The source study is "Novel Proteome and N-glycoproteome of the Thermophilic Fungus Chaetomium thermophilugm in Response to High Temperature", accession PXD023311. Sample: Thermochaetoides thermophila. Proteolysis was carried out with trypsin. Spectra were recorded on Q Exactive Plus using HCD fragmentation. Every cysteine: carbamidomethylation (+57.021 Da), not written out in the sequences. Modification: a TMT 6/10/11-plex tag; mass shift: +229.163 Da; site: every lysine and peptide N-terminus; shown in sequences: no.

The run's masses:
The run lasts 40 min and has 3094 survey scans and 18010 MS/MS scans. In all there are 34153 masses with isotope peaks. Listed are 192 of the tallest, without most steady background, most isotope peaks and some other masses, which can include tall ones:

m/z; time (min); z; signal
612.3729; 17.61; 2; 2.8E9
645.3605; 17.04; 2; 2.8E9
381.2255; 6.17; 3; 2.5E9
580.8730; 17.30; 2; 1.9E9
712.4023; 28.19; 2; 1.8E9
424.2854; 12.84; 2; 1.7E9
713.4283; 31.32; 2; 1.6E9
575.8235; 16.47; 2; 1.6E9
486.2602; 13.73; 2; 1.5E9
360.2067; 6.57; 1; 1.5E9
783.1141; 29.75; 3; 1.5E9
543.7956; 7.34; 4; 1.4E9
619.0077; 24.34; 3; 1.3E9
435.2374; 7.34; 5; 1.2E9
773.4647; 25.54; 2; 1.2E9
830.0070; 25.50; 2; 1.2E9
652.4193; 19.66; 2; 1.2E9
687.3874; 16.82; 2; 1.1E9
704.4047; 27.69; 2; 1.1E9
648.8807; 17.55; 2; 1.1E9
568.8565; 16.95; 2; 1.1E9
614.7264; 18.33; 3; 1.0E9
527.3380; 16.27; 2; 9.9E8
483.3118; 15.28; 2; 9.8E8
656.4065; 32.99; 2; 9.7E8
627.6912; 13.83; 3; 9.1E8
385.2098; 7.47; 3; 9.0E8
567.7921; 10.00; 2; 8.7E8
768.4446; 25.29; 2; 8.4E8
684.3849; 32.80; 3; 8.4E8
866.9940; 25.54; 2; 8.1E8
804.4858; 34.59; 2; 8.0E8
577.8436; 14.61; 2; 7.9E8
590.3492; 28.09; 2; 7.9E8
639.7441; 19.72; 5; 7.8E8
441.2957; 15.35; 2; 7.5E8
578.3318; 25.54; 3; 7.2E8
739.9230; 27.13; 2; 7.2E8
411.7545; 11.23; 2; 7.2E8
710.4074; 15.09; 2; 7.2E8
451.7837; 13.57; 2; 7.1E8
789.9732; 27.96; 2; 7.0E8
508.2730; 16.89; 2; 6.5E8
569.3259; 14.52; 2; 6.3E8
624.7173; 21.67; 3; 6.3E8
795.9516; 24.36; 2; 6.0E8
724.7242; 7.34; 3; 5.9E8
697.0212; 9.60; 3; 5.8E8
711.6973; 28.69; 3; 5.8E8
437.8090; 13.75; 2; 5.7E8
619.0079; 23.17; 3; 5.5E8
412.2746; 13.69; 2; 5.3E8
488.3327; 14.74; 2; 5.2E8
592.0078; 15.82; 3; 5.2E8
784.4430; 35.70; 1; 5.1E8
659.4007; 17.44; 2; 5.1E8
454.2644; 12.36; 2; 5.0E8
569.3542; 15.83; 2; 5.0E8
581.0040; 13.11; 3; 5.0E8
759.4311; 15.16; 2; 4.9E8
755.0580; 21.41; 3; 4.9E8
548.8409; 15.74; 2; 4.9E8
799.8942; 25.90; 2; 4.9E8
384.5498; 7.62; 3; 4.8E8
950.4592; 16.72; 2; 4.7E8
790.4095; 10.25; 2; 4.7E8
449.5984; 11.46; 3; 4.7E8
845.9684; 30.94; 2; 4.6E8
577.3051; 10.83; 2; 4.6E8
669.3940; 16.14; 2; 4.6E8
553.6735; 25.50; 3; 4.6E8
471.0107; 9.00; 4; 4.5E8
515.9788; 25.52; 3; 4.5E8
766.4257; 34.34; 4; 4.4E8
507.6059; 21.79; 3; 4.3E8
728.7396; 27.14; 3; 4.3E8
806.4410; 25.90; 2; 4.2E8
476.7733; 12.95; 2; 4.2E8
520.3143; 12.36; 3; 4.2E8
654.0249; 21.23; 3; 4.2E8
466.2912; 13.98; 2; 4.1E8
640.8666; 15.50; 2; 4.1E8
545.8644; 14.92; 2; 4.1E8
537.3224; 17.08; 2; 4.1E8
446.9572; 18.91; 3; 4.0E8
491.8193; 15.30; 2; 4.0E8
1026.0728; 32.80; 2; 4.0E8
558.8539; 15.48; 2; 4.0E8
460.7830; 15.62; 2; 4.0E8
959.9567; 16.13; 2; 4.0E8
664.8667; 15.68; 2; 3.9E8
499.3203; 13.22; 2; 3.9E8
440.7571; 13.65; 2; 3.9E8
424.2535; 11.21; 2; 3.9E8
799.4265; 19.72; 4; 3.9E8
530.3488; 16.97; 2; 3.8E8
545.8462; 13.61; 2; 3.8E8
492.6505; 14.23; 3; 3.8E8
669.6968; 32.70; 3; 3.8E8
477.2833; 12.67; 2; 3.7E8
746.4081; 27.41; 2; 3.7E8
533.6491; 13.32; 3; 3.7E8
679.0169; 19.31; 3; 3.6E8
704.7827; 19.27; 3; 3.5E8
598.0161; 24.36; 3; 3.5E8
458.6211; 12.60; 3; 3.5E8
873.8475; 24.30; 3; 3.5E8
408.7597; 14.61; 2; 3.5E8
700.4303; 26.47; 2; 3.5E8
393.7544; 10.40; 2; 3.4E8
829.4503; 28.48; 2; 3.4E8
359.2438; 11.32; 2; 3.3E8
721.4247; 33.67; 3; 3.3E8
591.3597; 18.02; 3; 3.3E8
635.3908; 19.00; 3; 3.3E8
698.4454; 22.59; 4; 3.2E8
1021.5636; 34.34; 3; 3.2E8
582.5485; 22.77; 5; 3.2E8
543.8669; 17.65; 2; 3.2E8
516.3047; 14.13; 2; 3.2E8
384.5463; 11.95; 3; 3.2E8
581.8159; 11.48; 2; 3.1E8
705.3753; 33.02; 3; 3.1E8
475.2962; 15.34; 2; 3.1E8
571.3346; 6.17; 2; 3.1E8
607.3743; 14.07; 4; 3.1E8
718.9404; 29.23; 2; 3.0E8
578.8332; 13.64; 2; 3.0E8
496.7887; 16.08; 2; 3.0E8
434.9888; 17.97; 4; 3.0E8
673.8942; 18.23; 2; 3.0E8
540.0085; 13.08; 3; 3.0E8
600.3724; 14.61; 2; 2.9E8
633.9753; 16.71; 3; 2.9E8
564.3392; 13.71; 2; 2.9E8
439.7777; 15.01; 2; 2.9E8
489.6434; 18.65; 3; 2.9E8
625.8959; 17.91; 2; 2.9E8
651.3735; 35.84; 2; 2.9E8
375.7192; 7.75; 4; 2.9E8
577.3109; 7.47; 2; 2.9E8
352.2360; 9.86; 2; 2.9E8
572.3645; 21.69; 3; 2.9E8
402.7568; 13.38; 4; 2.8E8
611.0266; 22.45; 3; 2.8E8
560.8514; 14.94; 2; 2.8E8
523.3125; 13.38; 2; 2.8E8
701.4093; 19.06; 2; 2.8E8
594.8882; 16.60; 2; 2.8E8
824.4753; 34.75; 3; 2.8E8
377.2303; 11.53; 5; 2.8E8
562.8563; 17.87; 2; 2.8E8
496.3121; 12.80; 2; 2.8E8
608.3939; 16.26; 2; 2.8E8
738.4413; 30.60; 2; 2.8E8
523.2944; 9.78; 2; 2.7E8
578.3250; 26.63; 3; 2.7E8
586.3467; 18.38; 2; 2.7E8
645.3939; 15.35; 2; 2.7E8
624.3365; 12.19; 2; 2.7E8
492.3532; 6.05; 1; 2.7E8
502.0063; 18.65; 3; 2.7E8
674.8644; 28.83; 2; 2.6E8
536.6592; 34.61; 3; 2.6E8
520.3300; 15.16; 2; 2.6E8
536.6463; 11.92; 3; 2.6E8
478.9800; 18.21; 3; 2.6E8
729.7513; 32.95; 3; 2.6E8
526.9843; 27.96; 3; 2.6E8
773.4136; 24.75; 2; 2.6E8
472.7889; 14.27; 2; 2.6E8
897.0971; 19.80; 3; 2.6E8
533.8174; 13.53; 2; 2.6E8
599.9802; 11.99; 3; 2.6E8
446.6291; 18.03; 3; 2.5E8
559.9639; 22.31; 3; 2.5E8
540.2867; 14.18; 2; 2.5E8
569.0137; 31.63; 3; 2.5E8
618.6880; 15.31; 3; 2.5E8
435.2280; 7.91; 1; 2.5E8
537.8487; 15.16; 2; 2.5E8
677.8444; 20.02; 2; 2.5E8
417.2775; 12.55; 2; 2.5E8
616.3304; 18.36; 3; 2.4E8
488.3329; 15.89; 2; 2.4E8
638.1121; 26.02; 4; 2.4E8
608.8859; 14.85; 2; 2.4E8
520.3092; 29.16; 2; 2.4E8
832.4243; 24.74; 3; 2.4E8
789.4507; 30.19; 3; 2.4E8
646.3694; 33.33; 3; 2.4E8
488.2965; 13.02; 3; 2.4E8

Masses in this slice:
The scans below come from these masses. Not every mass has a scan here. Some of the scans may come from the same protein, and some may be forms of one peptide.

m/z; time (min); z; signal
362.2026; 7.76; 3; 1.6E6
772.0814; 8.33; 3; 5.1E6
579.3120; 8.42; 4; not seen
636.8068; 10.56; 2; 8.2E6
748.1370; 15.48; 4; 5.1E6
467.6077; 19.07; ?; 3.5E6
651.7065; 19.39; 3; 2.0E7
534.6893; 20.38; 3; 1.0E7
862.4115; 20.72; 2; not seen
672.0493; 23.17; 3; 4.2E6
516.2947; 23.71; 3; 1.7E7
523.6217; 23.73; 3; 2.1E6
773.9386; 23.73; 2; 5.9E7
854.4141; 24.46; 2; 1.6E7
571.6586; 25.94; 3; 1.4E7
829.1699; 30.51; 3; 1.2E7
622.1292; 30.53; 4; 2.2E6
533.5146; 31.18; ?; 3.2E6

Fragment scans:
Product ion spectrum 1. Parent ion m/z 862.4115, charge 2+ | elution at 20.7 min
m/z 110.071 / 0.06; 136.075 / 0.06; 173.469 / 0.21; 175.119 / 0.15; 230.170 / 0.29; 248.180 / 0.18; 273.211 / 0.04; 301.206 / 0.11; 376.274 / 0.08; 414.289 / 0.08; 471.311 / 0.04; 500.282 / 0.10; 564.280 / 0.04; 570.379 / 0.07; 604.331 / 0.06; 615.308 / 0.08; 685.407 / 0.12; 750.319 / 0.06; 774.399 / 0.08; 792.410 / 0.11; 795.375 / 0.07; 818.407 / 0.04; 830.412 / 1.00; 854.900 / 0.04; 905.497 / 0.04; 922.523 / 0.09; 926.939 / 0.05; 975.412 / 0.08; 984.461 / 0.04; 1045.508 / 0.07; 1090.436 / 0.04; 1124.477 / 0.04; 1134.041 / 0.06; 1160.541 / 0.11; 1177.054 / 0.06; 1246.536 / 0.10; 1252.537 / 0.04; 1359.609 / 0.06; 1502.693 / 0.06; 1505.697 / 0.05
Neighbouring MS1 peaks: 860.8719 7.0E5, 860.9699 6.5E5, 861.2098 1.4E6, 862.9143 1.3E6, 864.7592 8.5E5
Matched peaks: [(175.119, "y1"), (564.280, "y4"), (301.206, "b1"), (414.289, "b2"), (471.311, "b3"), (570.379, "b4"), (685.407, "b5"), (1045.508, "b8"), (1160.541, "b9"), (500.282, "y4-CH4SO"), (615.308, "y5-CH4SO"), (975.412, "y8-CH4SO"), (1090.436, "y9-CH4SO"), (1246.536, "y11-CH4SO"), (1359.609, "y12-CH4SO"), (273.211, "a1"), (830.412, "p-CH4SO++"), (230.170, "whole tag")]
Leading candidate: AIGVDMNDDM(ox)LER [very strong]
Protein: Arsenite methyltransferase (CTHT_0041800, G0SAC6, Chaetomium thermophilum)

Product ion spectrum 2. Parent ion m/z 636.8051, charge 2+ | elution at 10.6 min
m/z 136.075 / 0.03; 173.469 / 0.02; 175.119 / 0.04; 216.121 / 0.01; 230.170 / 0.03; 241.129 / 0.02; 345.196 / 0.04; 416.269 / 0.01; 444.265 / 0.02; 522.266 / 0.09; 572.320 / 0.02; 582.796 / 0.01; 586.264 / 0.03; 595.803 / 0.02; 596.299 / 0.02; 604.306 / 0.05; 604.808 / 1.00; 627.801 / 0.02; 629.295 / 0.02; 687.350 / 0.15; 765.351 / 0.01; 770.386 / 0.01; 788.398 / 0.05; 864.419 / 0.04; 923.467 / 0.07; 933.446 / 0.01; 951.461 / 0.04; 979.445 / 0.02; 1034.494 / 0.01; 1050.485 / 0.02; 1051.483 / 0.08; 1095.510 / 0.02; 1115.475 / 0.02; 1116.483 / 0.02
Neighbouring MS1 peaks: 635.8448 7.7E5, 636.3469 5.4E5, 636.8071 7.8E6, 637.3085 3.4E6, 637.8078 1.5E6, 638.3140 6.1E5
Matched peaks: [(175.119, "y1"), (586.264, "y4"), (345.196, "b1"), (444.265, "b2"), (572.320, "b3"), (687.350, "b4"), (788.398, "b5"), (951.461, "b6"), (522.266, "y4-CH4SO"), (765.351, "y6-CH4SO"), (864.419, "y7-CH4SO"), (770.386, "b5-H2O"), (933.446, "b6-H2O"), (1034.494, "b7-CH4SO"), (416.269, "a2"), (923.467, "a6"), (604.808, "p-CH4SO++"), (627.801, "p-H2O++"), (136.075, "imm Y"), (230.170, "whole tag")]
Leading candidate: DVQDTYM(ox)R [very strong]
Protein: Hsp90 chaperone protein kinase-targeting subunit (CTHT_0026190, G0S6B8, Chaetomium thermophilum)

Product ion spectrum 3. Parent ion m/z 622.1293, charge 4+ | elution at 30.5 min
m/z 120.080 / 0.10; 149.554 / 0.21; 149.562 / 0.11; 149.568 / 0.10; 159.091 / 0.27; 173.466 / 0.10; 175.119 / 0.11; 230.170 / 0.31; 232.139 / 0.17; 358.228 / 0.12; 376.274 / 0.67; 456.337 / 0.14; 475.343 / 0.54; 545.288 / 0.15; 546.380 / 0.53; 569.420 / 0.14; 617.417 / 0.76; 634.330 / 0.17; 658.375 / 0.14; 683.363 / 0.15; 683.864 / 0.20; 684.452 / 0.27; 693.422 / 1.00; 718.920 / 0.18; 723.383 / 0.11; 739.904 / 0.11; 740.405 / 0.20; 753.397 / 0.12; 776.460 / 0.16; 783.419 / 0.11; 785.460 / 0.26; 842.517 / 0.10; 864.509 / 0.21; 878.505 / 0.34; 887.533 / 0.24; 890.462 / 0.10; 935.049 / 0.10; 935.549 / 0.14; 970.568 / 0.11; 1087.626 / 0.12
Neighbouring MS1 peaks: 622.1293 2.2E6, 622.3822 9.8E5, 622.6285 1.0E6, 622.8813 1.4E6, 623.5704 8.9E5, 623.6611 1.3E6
Matched peaks: [(376.274, "y1"), (475.343, "y2"), (546.380, "y3"), (617.417, "y4"), (456.337, "b2"), (569.420, "b3"), (684.452, "b4"), (842.517, "b6"), (693.422, "b9++"), (785.460, "b11++"), (878.505, "b12++"), (935.049, "b13++"), (970.568, "b14++"), (776.460, "b11-H2O++"), (159.091, "imm W"), (230.170, "whole tag"), (935.549, "b13++ iso1")]
Leading candidate: LLIDTGEGKPSWIAAVK [very strong]
Protein: Metallo-beta-lactamase domain-containing protein (CTHT_0048770, G0SB38, Chaetomium thermophilum)

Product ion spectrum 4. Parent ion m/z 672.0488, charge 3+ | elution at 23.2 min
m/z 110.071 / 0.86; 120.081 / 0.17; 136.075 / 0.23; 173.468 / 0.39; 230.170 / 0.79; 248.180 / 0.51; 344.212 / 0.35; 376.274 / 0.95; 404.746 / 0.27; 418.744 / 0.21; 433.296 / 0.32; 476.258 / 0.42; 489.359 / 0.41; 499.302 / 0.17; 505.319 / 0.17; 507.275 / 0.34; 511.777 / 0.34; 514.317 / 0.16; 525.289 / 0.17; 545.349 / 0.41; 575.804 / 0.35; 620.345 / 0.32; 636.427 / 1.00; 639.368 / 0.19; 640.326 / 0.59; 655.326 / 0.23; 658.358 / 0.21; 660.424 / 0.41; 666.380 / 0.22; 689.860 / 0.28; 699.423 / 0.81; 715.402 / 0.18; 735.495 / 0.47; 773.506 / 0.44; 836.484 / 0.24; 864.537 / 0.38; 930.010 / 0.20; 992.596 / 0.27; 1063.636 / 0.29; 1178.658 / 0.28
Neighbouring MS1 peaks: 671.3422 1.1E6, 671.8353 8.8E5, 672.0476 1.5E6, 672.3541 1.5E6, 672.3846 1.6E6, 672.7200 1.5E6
Matched peaks: [(376.274, "y1"), (489.359, "y2"), (636.427, "y3"), (735.495, "y4"), (864.537, "y5"), (992.596, "y6"), (1063.636, "y7"), (1178.658, "y8"), (658.358, "y9++"), (545.349, "b3"), (699.423, "b5"), (836.484, "b6"), (418.744, "b6++"), (476.258, "b7++"), (511.777, "b8++"), (575.804, "b9++"), (640.326, "b10++"), (689.860, "b11++"), (666.380, "p-NH3+++"), (110.071, "imm H"), (120.081, "imm F"), (230.170, "whole tag")]
Leading candidate: ITTPGHN(deam)AQEVFLK [very strong]
Protein: Hsp90 chaperone protein kinase-targeting subunit (CTHT_0026190, G0S6B8, Chaetomium thermophilum)

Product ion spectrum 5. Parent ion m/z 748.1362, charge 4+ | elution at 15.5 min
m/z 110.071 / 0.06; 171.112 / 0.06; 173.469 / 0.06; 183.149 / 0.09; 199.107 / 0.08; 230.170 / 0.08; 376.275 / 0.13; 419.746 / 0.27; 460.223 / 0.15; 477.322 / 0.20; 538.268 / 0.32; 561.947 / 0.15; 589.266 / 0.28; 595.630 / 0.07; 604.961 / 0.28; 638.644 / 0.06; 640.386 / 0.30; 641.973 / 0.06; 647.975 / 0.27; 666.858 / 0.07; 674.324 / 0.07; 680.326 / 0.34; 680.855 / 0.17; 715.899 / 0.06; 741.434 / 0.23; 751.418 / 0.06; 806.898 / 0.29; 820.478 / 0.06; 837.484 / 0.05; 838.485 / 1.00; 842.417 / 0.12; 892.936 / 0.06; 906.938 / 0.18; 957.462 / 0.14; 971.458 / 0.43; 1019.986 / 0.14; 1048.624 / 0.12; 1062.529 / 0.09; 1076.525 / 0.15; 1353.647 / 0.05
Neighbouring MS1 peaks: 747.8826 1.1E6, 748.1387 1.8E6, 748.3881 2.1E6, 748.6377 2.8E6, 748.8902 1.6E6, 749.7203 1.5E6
Matched peaks: [(376.275, "y1"), (477.322, "y2"), (640.386, "y3"), (741.434, "y4"), (838.485, "y5"), (419.746, "y5++"), (1048.624, "y7"), (460.223, "b2"), (589.266, "b3"), (680.855, "b11++"), (806.898, "b13++"), (538.268, "b13+++"), (842.417, "b14++"), (561.947, "b14+++"), (906.938, "b15++"), (604.961, "b15+++"), (971.458, "b16++"), (647.975, "b16+++"), (1019.986, "b17++"), (680.326, "b17+++"), (1076.525, "b18++"), (820.478, "y5-H2O"), (171.112, "internal PT-CO"), (199.107, "internal PT"), (110.071, "imm H"), (230.170, "whole tag")]
Leading candidate: DDEPPPRPAGVHDAEEPLPTYTK [very strong]
Protein: Hsp90 chaperone protein kinase-targeting subunit (CTHT_0026190, G0S6B8, Chaetomium thermophilum)

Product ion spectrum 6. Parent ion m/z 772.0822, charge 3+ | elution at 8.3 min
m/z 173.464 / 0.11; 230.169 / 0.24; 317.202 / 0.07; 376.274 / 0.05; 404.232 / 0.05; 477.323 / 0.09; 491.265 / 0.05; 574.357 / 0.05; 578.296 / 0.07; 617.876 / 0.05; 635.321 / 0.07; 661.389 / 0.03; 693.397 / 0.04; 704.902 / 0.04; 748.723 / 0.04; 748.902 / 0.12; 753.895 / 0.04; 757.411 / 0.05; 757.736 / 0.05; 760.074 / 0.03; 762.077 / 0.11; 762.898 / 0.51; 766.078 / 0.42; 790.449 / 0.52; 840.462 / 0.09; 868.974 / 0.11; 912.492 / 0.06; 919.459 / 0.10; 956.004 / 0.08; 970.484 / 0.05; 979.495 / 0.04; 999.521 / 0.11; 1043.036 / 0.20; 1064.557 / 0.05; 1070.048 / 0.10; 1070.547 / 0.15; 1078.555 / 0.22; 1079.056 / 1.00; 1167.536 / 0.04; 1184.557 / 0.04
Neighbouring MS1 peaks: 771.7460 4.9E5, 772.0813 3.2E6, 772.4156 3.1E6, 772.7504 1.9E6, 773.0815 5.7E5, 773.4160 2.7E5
Matched peaks: [(376.274, "y1"), (477.323, "y2"), (693.397, "y4"), (790.449, "y5"), (574.357, "y6++"), (617.876, "y7++"), (661.389, "y8++"), (704.902, "y9++"), (840.462, "y12++"), (868.974, "y13++"), (912.492, "y14++"), (956.004, "y15++"), (999.521, "y16++"), (317.202, "b1"), (404.232, "b2"), (491.265, "b3"), (578.296, "b4"), (635.321, "b5"), (1167.536, "b11"), (762.898, "b12++"), (919.459, "b15++"), (753.895, "b12-H2O++"), (766.078, "p-H2O+++"), (230.169, "whole tag")]
Leading candidate: SSSSGPSSSSSKPSETK [very strong]
Protein: Hsp90 chaperone protein kinase-targeting subunit (CTHT_0026190, G0S6B8, Chaetomium thermophilum)

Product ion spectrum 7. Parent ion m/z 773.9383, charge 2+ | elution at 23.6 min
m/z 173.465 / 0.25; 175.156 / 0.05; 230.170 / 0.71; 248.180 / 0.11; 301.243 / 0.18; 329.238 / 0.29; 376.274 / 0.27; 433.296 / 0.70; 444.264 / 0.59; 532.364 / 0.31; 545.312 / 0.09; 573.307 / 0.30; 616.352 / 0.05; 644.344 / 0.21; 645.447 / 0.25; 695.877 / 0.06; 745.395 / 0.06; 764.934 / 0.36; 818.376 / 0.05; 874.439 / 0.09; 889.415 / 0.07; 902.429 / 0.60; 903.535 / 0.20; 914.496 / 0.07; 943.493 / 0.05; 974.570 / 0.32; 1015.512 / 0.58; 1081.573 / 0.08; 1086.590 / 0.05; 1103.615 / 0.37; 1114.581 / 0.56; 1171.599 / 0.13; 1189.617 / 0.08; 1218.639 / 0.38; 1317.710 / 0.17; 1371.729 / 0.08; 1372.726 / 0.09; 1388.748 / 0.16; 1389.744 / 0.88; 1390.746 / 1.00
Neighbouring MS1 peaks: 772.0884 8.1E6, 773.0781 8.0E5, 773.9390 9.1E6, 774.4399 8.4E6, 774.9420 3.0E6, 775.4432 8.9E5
Matched peaks: [(376.274, "y1"), (433.296, "y2"), (532.364, "y3"), (645.447, "y4"), (903.535, "y6"), (974.570, "y7"), (1103.615, "y8"), (1218.639, "y9"), (329.238, "b1"), (444.264, "b2"), (573.307, "b3"), (644.344, "b4"), (902.429, "b6"), (1015.512, "b7"), (1114.581, "b8"), (1171.599, "b9"), (1086.590, "y8-NH3"), (301.243, "a1"), (545.312, "a3"), (616.352, "a4"), (874.439, "a6"), (764.934, "p-H2O++"), (230.170, "whole tag")]
Leading candidate: VDEAEELVGK [very strong]
Protein: Hsp90 chaperone protein kinase-targeting subunit (CTHT_0026190, G0S6B8, Chaetomium thermophilum)

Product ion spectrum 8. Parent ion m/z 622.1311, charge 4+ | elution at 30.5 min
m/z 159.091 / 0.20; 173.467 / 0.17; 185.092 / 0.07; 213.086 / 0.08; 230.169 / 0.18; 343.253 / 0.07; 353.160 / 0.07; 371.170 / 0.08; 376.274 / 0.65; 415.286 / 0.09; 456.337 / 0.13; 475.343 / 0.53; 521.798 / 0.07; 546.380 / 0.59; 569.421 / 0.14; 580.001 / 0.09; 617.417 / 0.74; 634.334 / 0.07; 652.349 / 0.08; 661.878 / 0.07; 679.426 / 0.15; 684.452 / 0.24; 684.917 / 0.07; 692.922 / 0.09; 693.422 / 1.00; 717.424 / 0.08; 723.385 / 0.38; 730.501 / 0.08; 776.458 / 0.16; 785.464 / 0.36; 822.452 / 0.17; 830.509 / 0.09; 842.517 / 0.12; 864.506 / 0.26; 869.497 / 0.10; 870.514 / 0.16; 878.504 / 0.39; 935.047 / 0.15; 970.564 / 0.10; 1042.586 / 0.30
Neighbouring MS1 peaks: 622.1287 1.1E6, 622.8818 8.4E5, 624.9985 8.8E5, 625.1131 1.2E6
The same precursor as scan 3 and at about the same time. Shared peaks include scan 3's b11++, b12++, b13++, b14++, y1, y2, y3 and y4.
Matched peaks: [(376.274, "y1"), (475.343, "y2"), (546.380, "y3"), (617.417, "y4"), (730.501, "y5"), (343.253, "b1"), (456.337, "b2"), (569.421, "b3"), (684.452, "b4"), (842.517, "b6"), (693.422, "b9++"), (785.464, "b11++"), (878.504, "b12++"), (935.047, "b13++"), (970.564, "b14++"), (776.458, "b11-H2O++"), (869.497, "b12-H2O++"), (185.092, "internal PS"), (353.160, "internal PSW-H2O"), (371.170, "internal PSW"), (415.286, "internal GK"), (159.091, "imm W"), (230.169, "whole tag")]
Leading candidate: LLIDTGEGKPSWIAAVK [very strong]
Protein: Metallo-beta-lactamase domain-containing protein (CTHT_0048770, G0SB38, Chaetomium thermophilum)

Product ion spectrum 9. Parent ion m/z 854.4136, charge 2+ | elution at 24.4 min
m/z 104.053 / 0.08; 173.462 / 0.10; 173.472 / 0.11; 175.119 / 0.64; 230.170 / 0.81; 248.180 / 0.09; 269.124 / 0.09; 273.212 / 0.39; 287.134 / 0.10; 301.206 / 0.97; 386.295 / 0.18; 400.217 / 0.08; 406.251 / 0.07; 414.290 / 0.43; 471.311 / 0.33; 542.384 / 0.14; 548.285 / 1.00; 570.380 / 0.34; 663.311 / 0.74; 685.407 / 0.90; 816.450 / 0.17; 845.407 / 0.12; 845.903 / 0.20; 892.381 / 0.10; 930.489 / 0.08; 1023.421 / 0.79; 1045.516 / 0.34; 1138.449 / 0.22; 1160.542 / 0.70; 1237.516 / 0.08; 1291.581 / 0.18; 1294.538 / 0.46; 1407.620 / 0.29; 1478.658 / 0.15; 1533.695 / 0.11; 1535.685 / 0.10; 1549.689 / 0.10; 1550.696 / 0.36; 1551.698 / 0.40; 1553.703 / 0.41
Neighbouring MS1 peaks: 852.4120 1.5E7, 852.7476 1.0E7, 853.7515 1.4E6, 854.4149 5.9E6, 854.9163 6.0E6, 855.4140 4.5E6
Against scan 1, this peptide measures about 16.00 Da lighter. Recurring here: scan 1's b1, b2, b3, b4, b5, b8, b9 and y1. Shifted by that mass: scan 1's y4 to 548.285.
Matched peaks: [(175.119, "y1"), (548.285, "y4"), (663.311, "y5"), (892.381, "y7"), (1023.421, "y8"), (1138.449, "y9"), (1237.516, "y10"), (1294.538, "y11"), (1407.620, "y12"), (301.206, "b1"), (414.290, "b2"), (471.311, "b3"), (570.380, "b4"), (685.407, "b5"), (816.450, "b6"), (930.489, "b7"), (1045.516, "b8"), (1160.542, "b9"), (1291.581, "b10"), (287.134, "y2-NH3"), (400.217, "y3-NH3"), (273.212, "a1"), (386.295, "a2"), (542.384, "a4"), (845.407, "p-H2O++"), (845.903, "p-NH3++"), (104.053, "imm M"), (230.170, "whole tag")]
Leading candidate: AIGVDMNDDMLER [very strong]
Protein: Arsenite methyltransferase (CTHT_0041800, G0SAC6, Chaetomium thermophilum)

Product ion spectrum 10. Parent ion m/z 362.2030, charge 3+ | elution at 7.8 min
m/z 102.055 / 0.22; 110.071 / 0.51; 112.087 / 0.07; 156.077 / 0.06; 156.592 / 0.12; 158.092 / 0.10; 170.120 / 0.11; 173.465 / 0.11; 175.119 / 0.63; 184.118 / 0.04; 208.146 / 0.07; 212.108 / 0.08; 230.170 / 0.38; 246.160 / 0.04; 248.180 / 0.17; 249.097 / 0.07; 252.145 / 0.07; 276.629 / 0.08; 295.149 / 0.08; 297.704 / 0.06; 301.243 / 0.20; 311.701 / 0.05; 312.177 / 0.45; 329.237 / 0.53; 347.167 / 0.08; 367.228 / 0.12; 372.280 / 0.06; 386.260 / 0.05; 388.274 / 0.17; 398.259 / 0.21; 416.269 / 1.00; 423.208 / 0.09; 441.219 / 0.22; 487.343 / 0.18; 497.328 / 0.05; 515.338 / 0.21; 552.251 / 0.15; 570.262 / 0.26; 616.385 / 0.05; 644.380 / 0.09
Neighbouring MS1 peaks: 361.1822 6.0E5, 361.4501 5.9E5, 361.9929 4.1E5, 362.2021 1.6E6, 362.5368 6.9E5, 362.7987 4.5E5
Matched peaks: [(175.119, "y1"), (312.177, "y2"), (156.592, "y2++"), (441.219, "y3"), (570.262, "y4"), (329.237, "b1"), (416.269, "b2"), (515.338, "b3"), (644.380, "b4"), (158.092, "y1-NH3"), (295.149, "y2-NH3"), (423.208, "y3-H2O"), (212.108, "y3-H2O++"), (552.251, "y4-H2O"), (276.629, "y4-H2O++"), (398.259, "b2-H2O"), (497.328, "b3-H2O"), (301.243, "a1"), (388.274, "a2"), (487.343, "a3"), (616.385, "a4"), (102.055, "imm E"), (110.071, "imm H"), (112.087, "imm R-NH3"), (230.170, "whole tag")]
Leading candidate: VSVEEHR [very strong]
Protein: Tryptophan--tRNA ligase, cytoplasmic (CTHT_0061760, G0SFE5, Chaetomium thermophilum)

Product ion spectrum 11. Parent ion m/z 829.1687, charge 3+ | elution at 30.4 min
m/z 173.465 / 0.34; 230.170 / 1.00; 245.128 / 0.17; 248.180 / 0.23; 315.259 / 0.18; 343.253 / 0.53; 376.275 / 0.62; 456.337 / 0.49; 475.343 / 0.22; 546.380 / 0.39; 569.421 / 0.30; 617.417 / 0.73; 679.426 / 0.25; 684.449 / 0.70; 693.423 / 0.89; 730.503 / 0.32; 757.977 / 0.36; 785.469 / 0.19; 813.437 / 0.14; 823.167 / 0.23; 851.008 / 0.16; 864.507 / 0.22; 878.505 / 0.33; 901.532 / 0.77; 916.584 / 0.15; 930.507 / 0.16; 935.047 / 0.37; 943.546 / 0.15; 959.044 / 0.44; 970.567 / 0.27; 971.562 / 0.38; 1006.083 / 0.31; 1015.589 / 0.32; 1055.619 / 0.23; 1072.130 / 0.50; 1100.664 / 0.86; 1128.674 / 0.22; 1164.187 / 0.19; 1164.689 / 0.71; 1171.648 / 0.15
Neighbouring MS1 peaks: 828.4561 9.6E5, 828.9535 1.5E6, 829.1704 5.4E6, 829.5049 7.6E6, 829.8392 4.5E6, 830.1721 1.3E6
Same neutral mass as scan 3, at another charge and at about the same time. Recurring here: scan 3's b11++, b12++, b13++, b14++, y1, y2, y3 and y4.
Matched peaks: [(376.275, "y1"), (475.343, "y2"), (546.380, "y3"), (617.417, "y4"), (730.503, "y5"), (916.584, "y6"), (1100.664, "y8"), (757.977, "y10++"), (851.008, "y12++"), (901.532, "y13++"), (959.044, "y14++"), (1015.589, "y15++"), (1072.130, "y16++"), (343.253, "b1"), (456.337, "b2"), (569.421, "b3"), (684.449, "b4"), (971.562, "b7"), (693.423, "b9++"), (785.469, "b11++"), (878.505, "b12++"), (935.047, "b13++"), (970.567, "b14++"), (1006.083, "b15++"), (1055.619, "b16++"), (315.259, "a1"), (823.167, "p-H2O+++"), (230.170, "whole tag")]
Leading candidate: LLIDTGEGKPSWIAAVK [very strong]
Protein: Metallo-beta-lactamase domain-containing protein (CTHT_0048770, G0SB38, Chaetomium thermophilum)

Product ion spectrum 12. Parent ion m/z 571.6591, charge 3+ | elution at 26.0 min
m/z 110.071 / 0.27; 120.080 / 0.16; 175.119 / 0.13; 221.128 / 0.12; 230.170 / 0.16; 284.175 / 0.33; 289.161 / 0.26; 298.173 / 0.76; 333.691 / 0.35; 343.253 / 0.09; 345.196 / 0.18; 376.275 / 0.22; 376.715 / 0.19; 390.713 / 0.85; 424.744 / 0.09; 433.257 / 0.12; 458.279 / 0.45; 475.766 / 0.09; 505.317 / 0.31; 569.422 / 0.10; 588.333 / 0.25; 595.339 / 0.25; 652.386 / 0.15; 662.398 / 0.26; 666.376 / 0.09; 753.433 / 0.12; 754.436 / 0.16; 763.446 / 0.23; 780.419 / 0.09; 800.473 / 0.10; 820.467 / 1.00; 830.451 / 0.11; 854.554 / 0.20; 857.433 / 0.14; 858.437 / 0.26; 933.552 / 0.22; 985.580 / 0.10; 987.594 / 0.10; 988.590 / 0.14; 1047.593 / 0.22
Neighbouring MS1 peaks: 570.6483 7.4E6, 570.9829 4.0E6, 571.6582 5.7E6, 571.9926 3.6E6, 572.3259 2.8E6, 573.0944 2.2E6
Matched peaks: [(175.119, "y1"), (662.398, "y6"), (763.446, "y7"), (820.467, "y8"), (933.552, "y9"), (1047.593, "y10"), (345.196, "b1"), (458.279, "b2"), (595.339, "b3"), (298.173, "b3++"), (666.376, "b4"), (333.691, "b4++"), (780.419, "b5"), (390.713, "b5++"), (475.766, "b7++"), (110.071, "imm H"), (120.080, "imm F"), (230.170, "whole tag")]
Leading candidate: DLHANIGTGFLGLR [very strong]
Protein: Apurinic-apyrimidinic endonuclease 1 (CTHT_0067280, G0SGR4, Chaetomium thermophilum)
Likely co-fragmented peptide: TWAPDGVTFEK, charge 3, m/z 570.31; its peaks: y1 376.275, y2 505.317, b3 588.333, y3 652.386, y4 753.433, b6 857.433

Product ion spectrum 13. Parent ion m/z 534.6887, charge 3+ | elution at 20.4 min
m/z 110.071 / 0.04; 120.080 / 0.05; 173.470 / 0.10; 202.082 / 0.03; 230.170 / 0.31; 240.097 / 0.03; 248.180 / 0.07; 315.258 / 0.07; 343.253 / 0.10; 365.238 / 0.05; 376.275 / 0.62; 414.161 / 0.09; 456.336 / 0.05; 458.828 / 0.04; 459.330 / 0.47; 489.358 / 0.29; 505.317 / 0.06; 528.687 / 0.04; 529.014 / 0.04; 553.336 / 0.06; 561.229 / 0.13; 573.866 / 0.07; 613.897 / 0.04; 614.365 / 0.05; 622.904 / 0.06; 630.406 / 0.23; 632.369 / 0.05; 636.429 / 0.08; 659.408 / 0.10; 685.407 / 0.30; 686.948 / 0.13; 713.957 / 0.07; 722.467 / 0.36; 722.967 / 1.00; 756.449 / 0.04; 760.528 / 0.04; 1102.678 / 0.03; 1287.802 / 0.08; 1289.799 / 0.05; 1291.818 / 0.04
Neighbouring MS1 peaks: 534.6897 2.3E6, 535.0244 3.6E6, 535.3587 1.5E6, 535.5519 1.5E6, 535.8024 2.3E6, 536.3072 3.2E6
Matched peaks: [(376.275, "y1"), (459.330, "y4++"), (573.866, "y6++"), (630.406, "y7++"), (343.253, "b1"), (456.336, "b2"), (685.407, "b4"), (756.449, "b5"), (613.897, "b7++"), (315.258, "a1"), (528.687, "p-H2O+++"), (529.014, "p-NH3+++"), (230.170, "whole tag")]
Leading candidate: IINDALKK [strong] / IINDAKLK [very weak]
Protein: Hsp90 chaperone protein kinase-targeting subunit (CTHT_0026190, G0S6B8, Chaetomium thermophilum)

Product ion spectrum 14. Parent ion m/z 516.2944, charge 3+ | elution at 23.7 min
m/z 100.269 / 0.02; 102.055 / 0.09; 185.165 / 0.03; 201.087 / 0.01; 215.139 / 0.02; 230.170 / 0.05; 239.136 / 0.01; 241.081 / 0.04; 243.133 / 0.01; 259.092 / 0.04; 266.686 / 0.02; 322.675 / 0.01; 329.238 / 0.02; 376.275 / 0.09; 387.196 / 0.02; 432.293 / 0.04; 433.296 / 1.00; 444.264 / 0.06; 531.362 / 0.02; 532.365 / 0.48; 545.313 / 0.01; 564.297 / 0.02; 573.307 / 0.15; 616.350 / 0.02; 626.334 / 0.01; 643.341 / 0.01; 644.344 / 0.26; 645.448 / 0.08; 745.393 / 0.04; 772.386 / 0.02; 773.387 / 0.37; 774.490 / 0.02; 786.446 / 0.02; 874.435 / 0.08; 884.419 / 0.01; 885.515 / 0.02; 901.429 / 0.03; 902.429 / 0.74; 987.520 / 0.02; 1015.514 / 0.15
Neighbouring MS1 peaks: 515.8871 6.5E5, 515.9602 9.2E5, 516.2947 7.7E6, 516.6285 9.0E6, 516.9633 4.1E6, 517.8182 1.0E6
Same neutral mass as scan 7, in a different charge state and at about the same time. The peaks in common include that scan's b3, b4, b6, b7, y1, y2, y3 and y4.
Matched peaks: [(376.275, "y1"), (433.296, "y2"), (532.365, "y3"), (266.686, "y3++"), (645.448, "y4"), (774.490, "y5"), (329.238, "b1"), (444.264, "b2"), (573.307, "b3"), (644.344, "b4"), (773.387, "b5"), (902.429, "b6"), (1015.514, "b7"), (885.515, "y6-H2O"), (626.334, "b4-H2O"), (884.419, "b6-H2O"), (545.313, "a3"), (616.350, "a4"), (745.393, "a5"), (874.435, "a6"), (987.520, "a7"), (201.087, "internal EA"), (215.139, "internal EL-CO"), (241.081, "internal EE-H2O"), (243.133, "internal EL"), (259.092, "internal EE"), (102.055, "imm E"), (230.170, "whole tag")]
Leading candidate: VDEAEELVGK [very strong]
Protein: Hsp90 chaperone protein kinase-targeting subunit (CTHT_0026190, G0S6B8, Chaetomium thermophilum)

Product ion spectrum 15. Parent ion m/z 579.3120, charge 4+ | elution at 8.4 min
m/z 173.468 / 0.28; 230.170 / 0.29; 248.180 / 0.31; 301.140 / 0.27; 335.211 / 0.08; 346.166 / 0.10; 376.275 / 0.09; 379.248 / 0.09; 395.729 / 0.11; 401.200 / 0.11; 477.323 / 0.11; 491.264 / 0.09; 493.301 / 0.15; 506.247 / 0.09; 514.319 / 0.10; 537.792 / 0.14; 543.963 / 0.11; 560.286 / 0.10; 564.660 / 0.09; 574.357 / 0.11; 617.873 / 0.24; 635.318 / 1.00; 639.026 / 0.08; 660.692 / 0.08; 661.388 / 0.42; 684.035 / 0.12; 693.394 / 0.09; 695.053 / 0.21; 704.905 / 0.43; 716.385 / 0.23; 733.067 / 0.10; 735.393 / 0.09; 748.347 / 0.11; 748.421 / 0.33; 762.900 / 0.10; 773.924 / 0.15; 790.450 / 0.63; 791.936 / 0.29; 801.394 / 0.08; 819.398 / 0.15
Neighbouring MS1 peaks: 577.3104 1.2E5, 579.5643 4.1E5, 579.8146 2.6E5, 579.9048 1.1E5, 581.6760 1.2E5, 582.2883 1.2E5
The same neutral mass as scan 6, at another charge and at about the same time. Recurring here: scan 6's y1, y2, y4, y5, y6++, y7++, y8++ and y9++.
Matched peaks: [(376.275, "y1"), (477.323, "y2"), (693.394, "y4"), (790.450, "y5"), (395.729, "y5++"), (574.357, "y6++"), (617.873, "y7++"), (661.388, "y8++"), (704.905, "y9++"), (748.421, "y10++"), (791.936, "y11++"), (491.264, "b3"), (635.318, "b5"), (819.398, "b7"), (762.900, "b12++"), (560.286, "b4-H2O"), (801.394, "b7-H2O"), (230.170, "whole tag")]
Leading candidate: SSSSGPSSSSSKPSETK [very strong]
Protein: Hsp90 chaperone protein kinase-targeting subunit (CTHT_0026190, G0S6B8, Chaetomium thermophilum)

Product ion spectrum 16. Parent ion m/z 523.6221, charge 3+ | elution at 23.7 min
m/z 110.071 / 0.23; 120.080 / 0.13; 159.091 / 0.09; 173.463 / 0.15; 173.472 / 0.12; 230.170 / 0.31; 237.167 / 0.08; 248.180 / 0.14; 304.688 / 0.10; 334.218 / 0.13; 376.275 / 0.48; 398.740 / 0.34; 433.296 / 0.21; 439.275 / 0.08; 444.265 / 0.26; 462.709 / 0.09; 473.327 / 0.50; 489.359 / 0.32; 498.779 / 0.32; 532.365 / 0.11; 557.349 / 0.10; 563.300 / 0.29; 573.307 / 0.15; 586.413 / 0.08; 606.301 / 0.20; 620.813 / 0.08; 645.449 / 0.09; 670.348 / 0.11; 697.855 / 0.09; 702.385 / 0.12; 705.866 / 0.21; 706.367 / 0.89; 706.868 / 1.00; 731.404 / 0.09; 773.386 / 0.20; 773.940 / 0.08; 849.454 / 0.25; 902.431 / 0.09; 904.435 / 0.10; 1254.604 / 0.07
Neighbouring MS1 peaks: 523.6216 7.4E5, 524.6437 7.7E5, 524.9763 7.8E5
Relative to scan 7, the neutral mass is about 21.98 Da heavier. Shared peaks include scan 7's b2, b3, y1, y2, y3 and y4.
Matched peaks: [(376.275, "y1"), (433.296, "y2"), (532.365, "y3"), (645.449, "y4"), (398.740, "y5++"), (498.779, "y7++"), (563.300, "y8++"), (620.813, "y9++"), (444.265, "b2"), (573.307, "b3"), (773.386, "b5"), (230.170, "whole tag")]
Leading candidate: VDEAEELVGK with a sodium ion in place of a proton (+21.982 Da); the site is not settled [strong]
Protein: Hsp90 chaperone protein kinase-targeting subunit (CTHT_0026190, G0S6B8, Chaetomium thermophilum)

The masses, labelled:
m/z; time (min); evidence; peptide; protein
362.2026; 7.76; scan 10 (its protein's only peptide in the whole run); VSVEEHR; Tryptophan--tRNA ligase, cytoplasmic (G0SFE5) (rests on one peptide)
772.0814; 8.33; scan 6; SSSSGPSSSSSKPSETK; Hsp90 chaperone protein kinase-targeting subunit (G0S6B8)
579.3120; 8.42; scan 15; SSSSGPSSSSSKPSETK; Hsp90 chaperone protein kinase-targeting subunit (G0S6B8)
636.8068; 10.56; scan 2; DVQDTYM(ox)R; Hsp90 chaperone protein kinase-targeting subunit (G0S6B8)
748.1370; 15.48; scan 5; DDEPPPRPAGVHDAEEPLPTYTK; Hsp90 chaperone protein kinase-targeting subunit (G0S6B8)
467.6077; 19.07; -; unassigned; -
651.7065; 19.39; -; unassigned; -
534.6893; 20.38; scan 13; IINDALKK; Hsp90 chaperone protein kinase-targeting subunit (G0S6B8)
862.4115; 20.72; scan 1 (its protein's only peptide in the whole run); AIGVDMNDDM(ox)LER; Arsenite methyltransferase (G0SAC6) (rests on one peptide)
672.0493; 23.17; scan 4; ITTPGHN(deam)AQEVFLK; Hsp90 chaperone protein kinase-targeting subunit (G0S6B8)
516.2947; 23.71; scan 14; VDEAEELVGK; Hsp90 chaperone protein kinase-targeting subunit (G0S6B8)
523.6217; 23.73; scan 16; VDEAEELVGK + a sodium ion in place of a proton (+21.982 Da) (site open); Hsp90 chaperone protein kinase-targeting subunit (G0S6B8)
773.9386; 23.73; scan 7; VDEAEELVGK; Hsp90 chaperone protein kinase-targeting subunit (G0S6B8)
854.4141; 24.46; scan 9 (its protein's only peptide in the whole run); AIGVDMNDDMLER; Arsenite methyltransferase (G0SAC6) (rests on one peptide)
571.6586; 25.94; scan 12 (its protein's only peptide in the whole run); DLHANIGTGFLGLR; Apurinic-apyrimidinic endonuclease 1 (G0SGR4) (rests on one peptide)
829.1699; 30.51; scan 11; LLIDTGEGKPSWIAAVK; Metallo-beta-lactamase domain-containing protein (G0SB38)
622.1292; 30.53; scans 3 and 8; LLIDTGEGKPSWIAAVK; Metallo-beta-lactamase domain-containing protein (G0SB38)
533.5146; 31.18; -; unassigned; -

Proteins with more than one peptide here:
- Scans 2, 4, 5, 6, 7, 13, 14, 15 and 16: 6 peptides of Hsp90 chaperone protein kinase-targeting subunit (CTHT_0026190, G0S6B8, Chaetomium thermophilum). These scans cover residues 57-64, 104-126, 205-221, 330-351 and 438-447 of its 503 residues.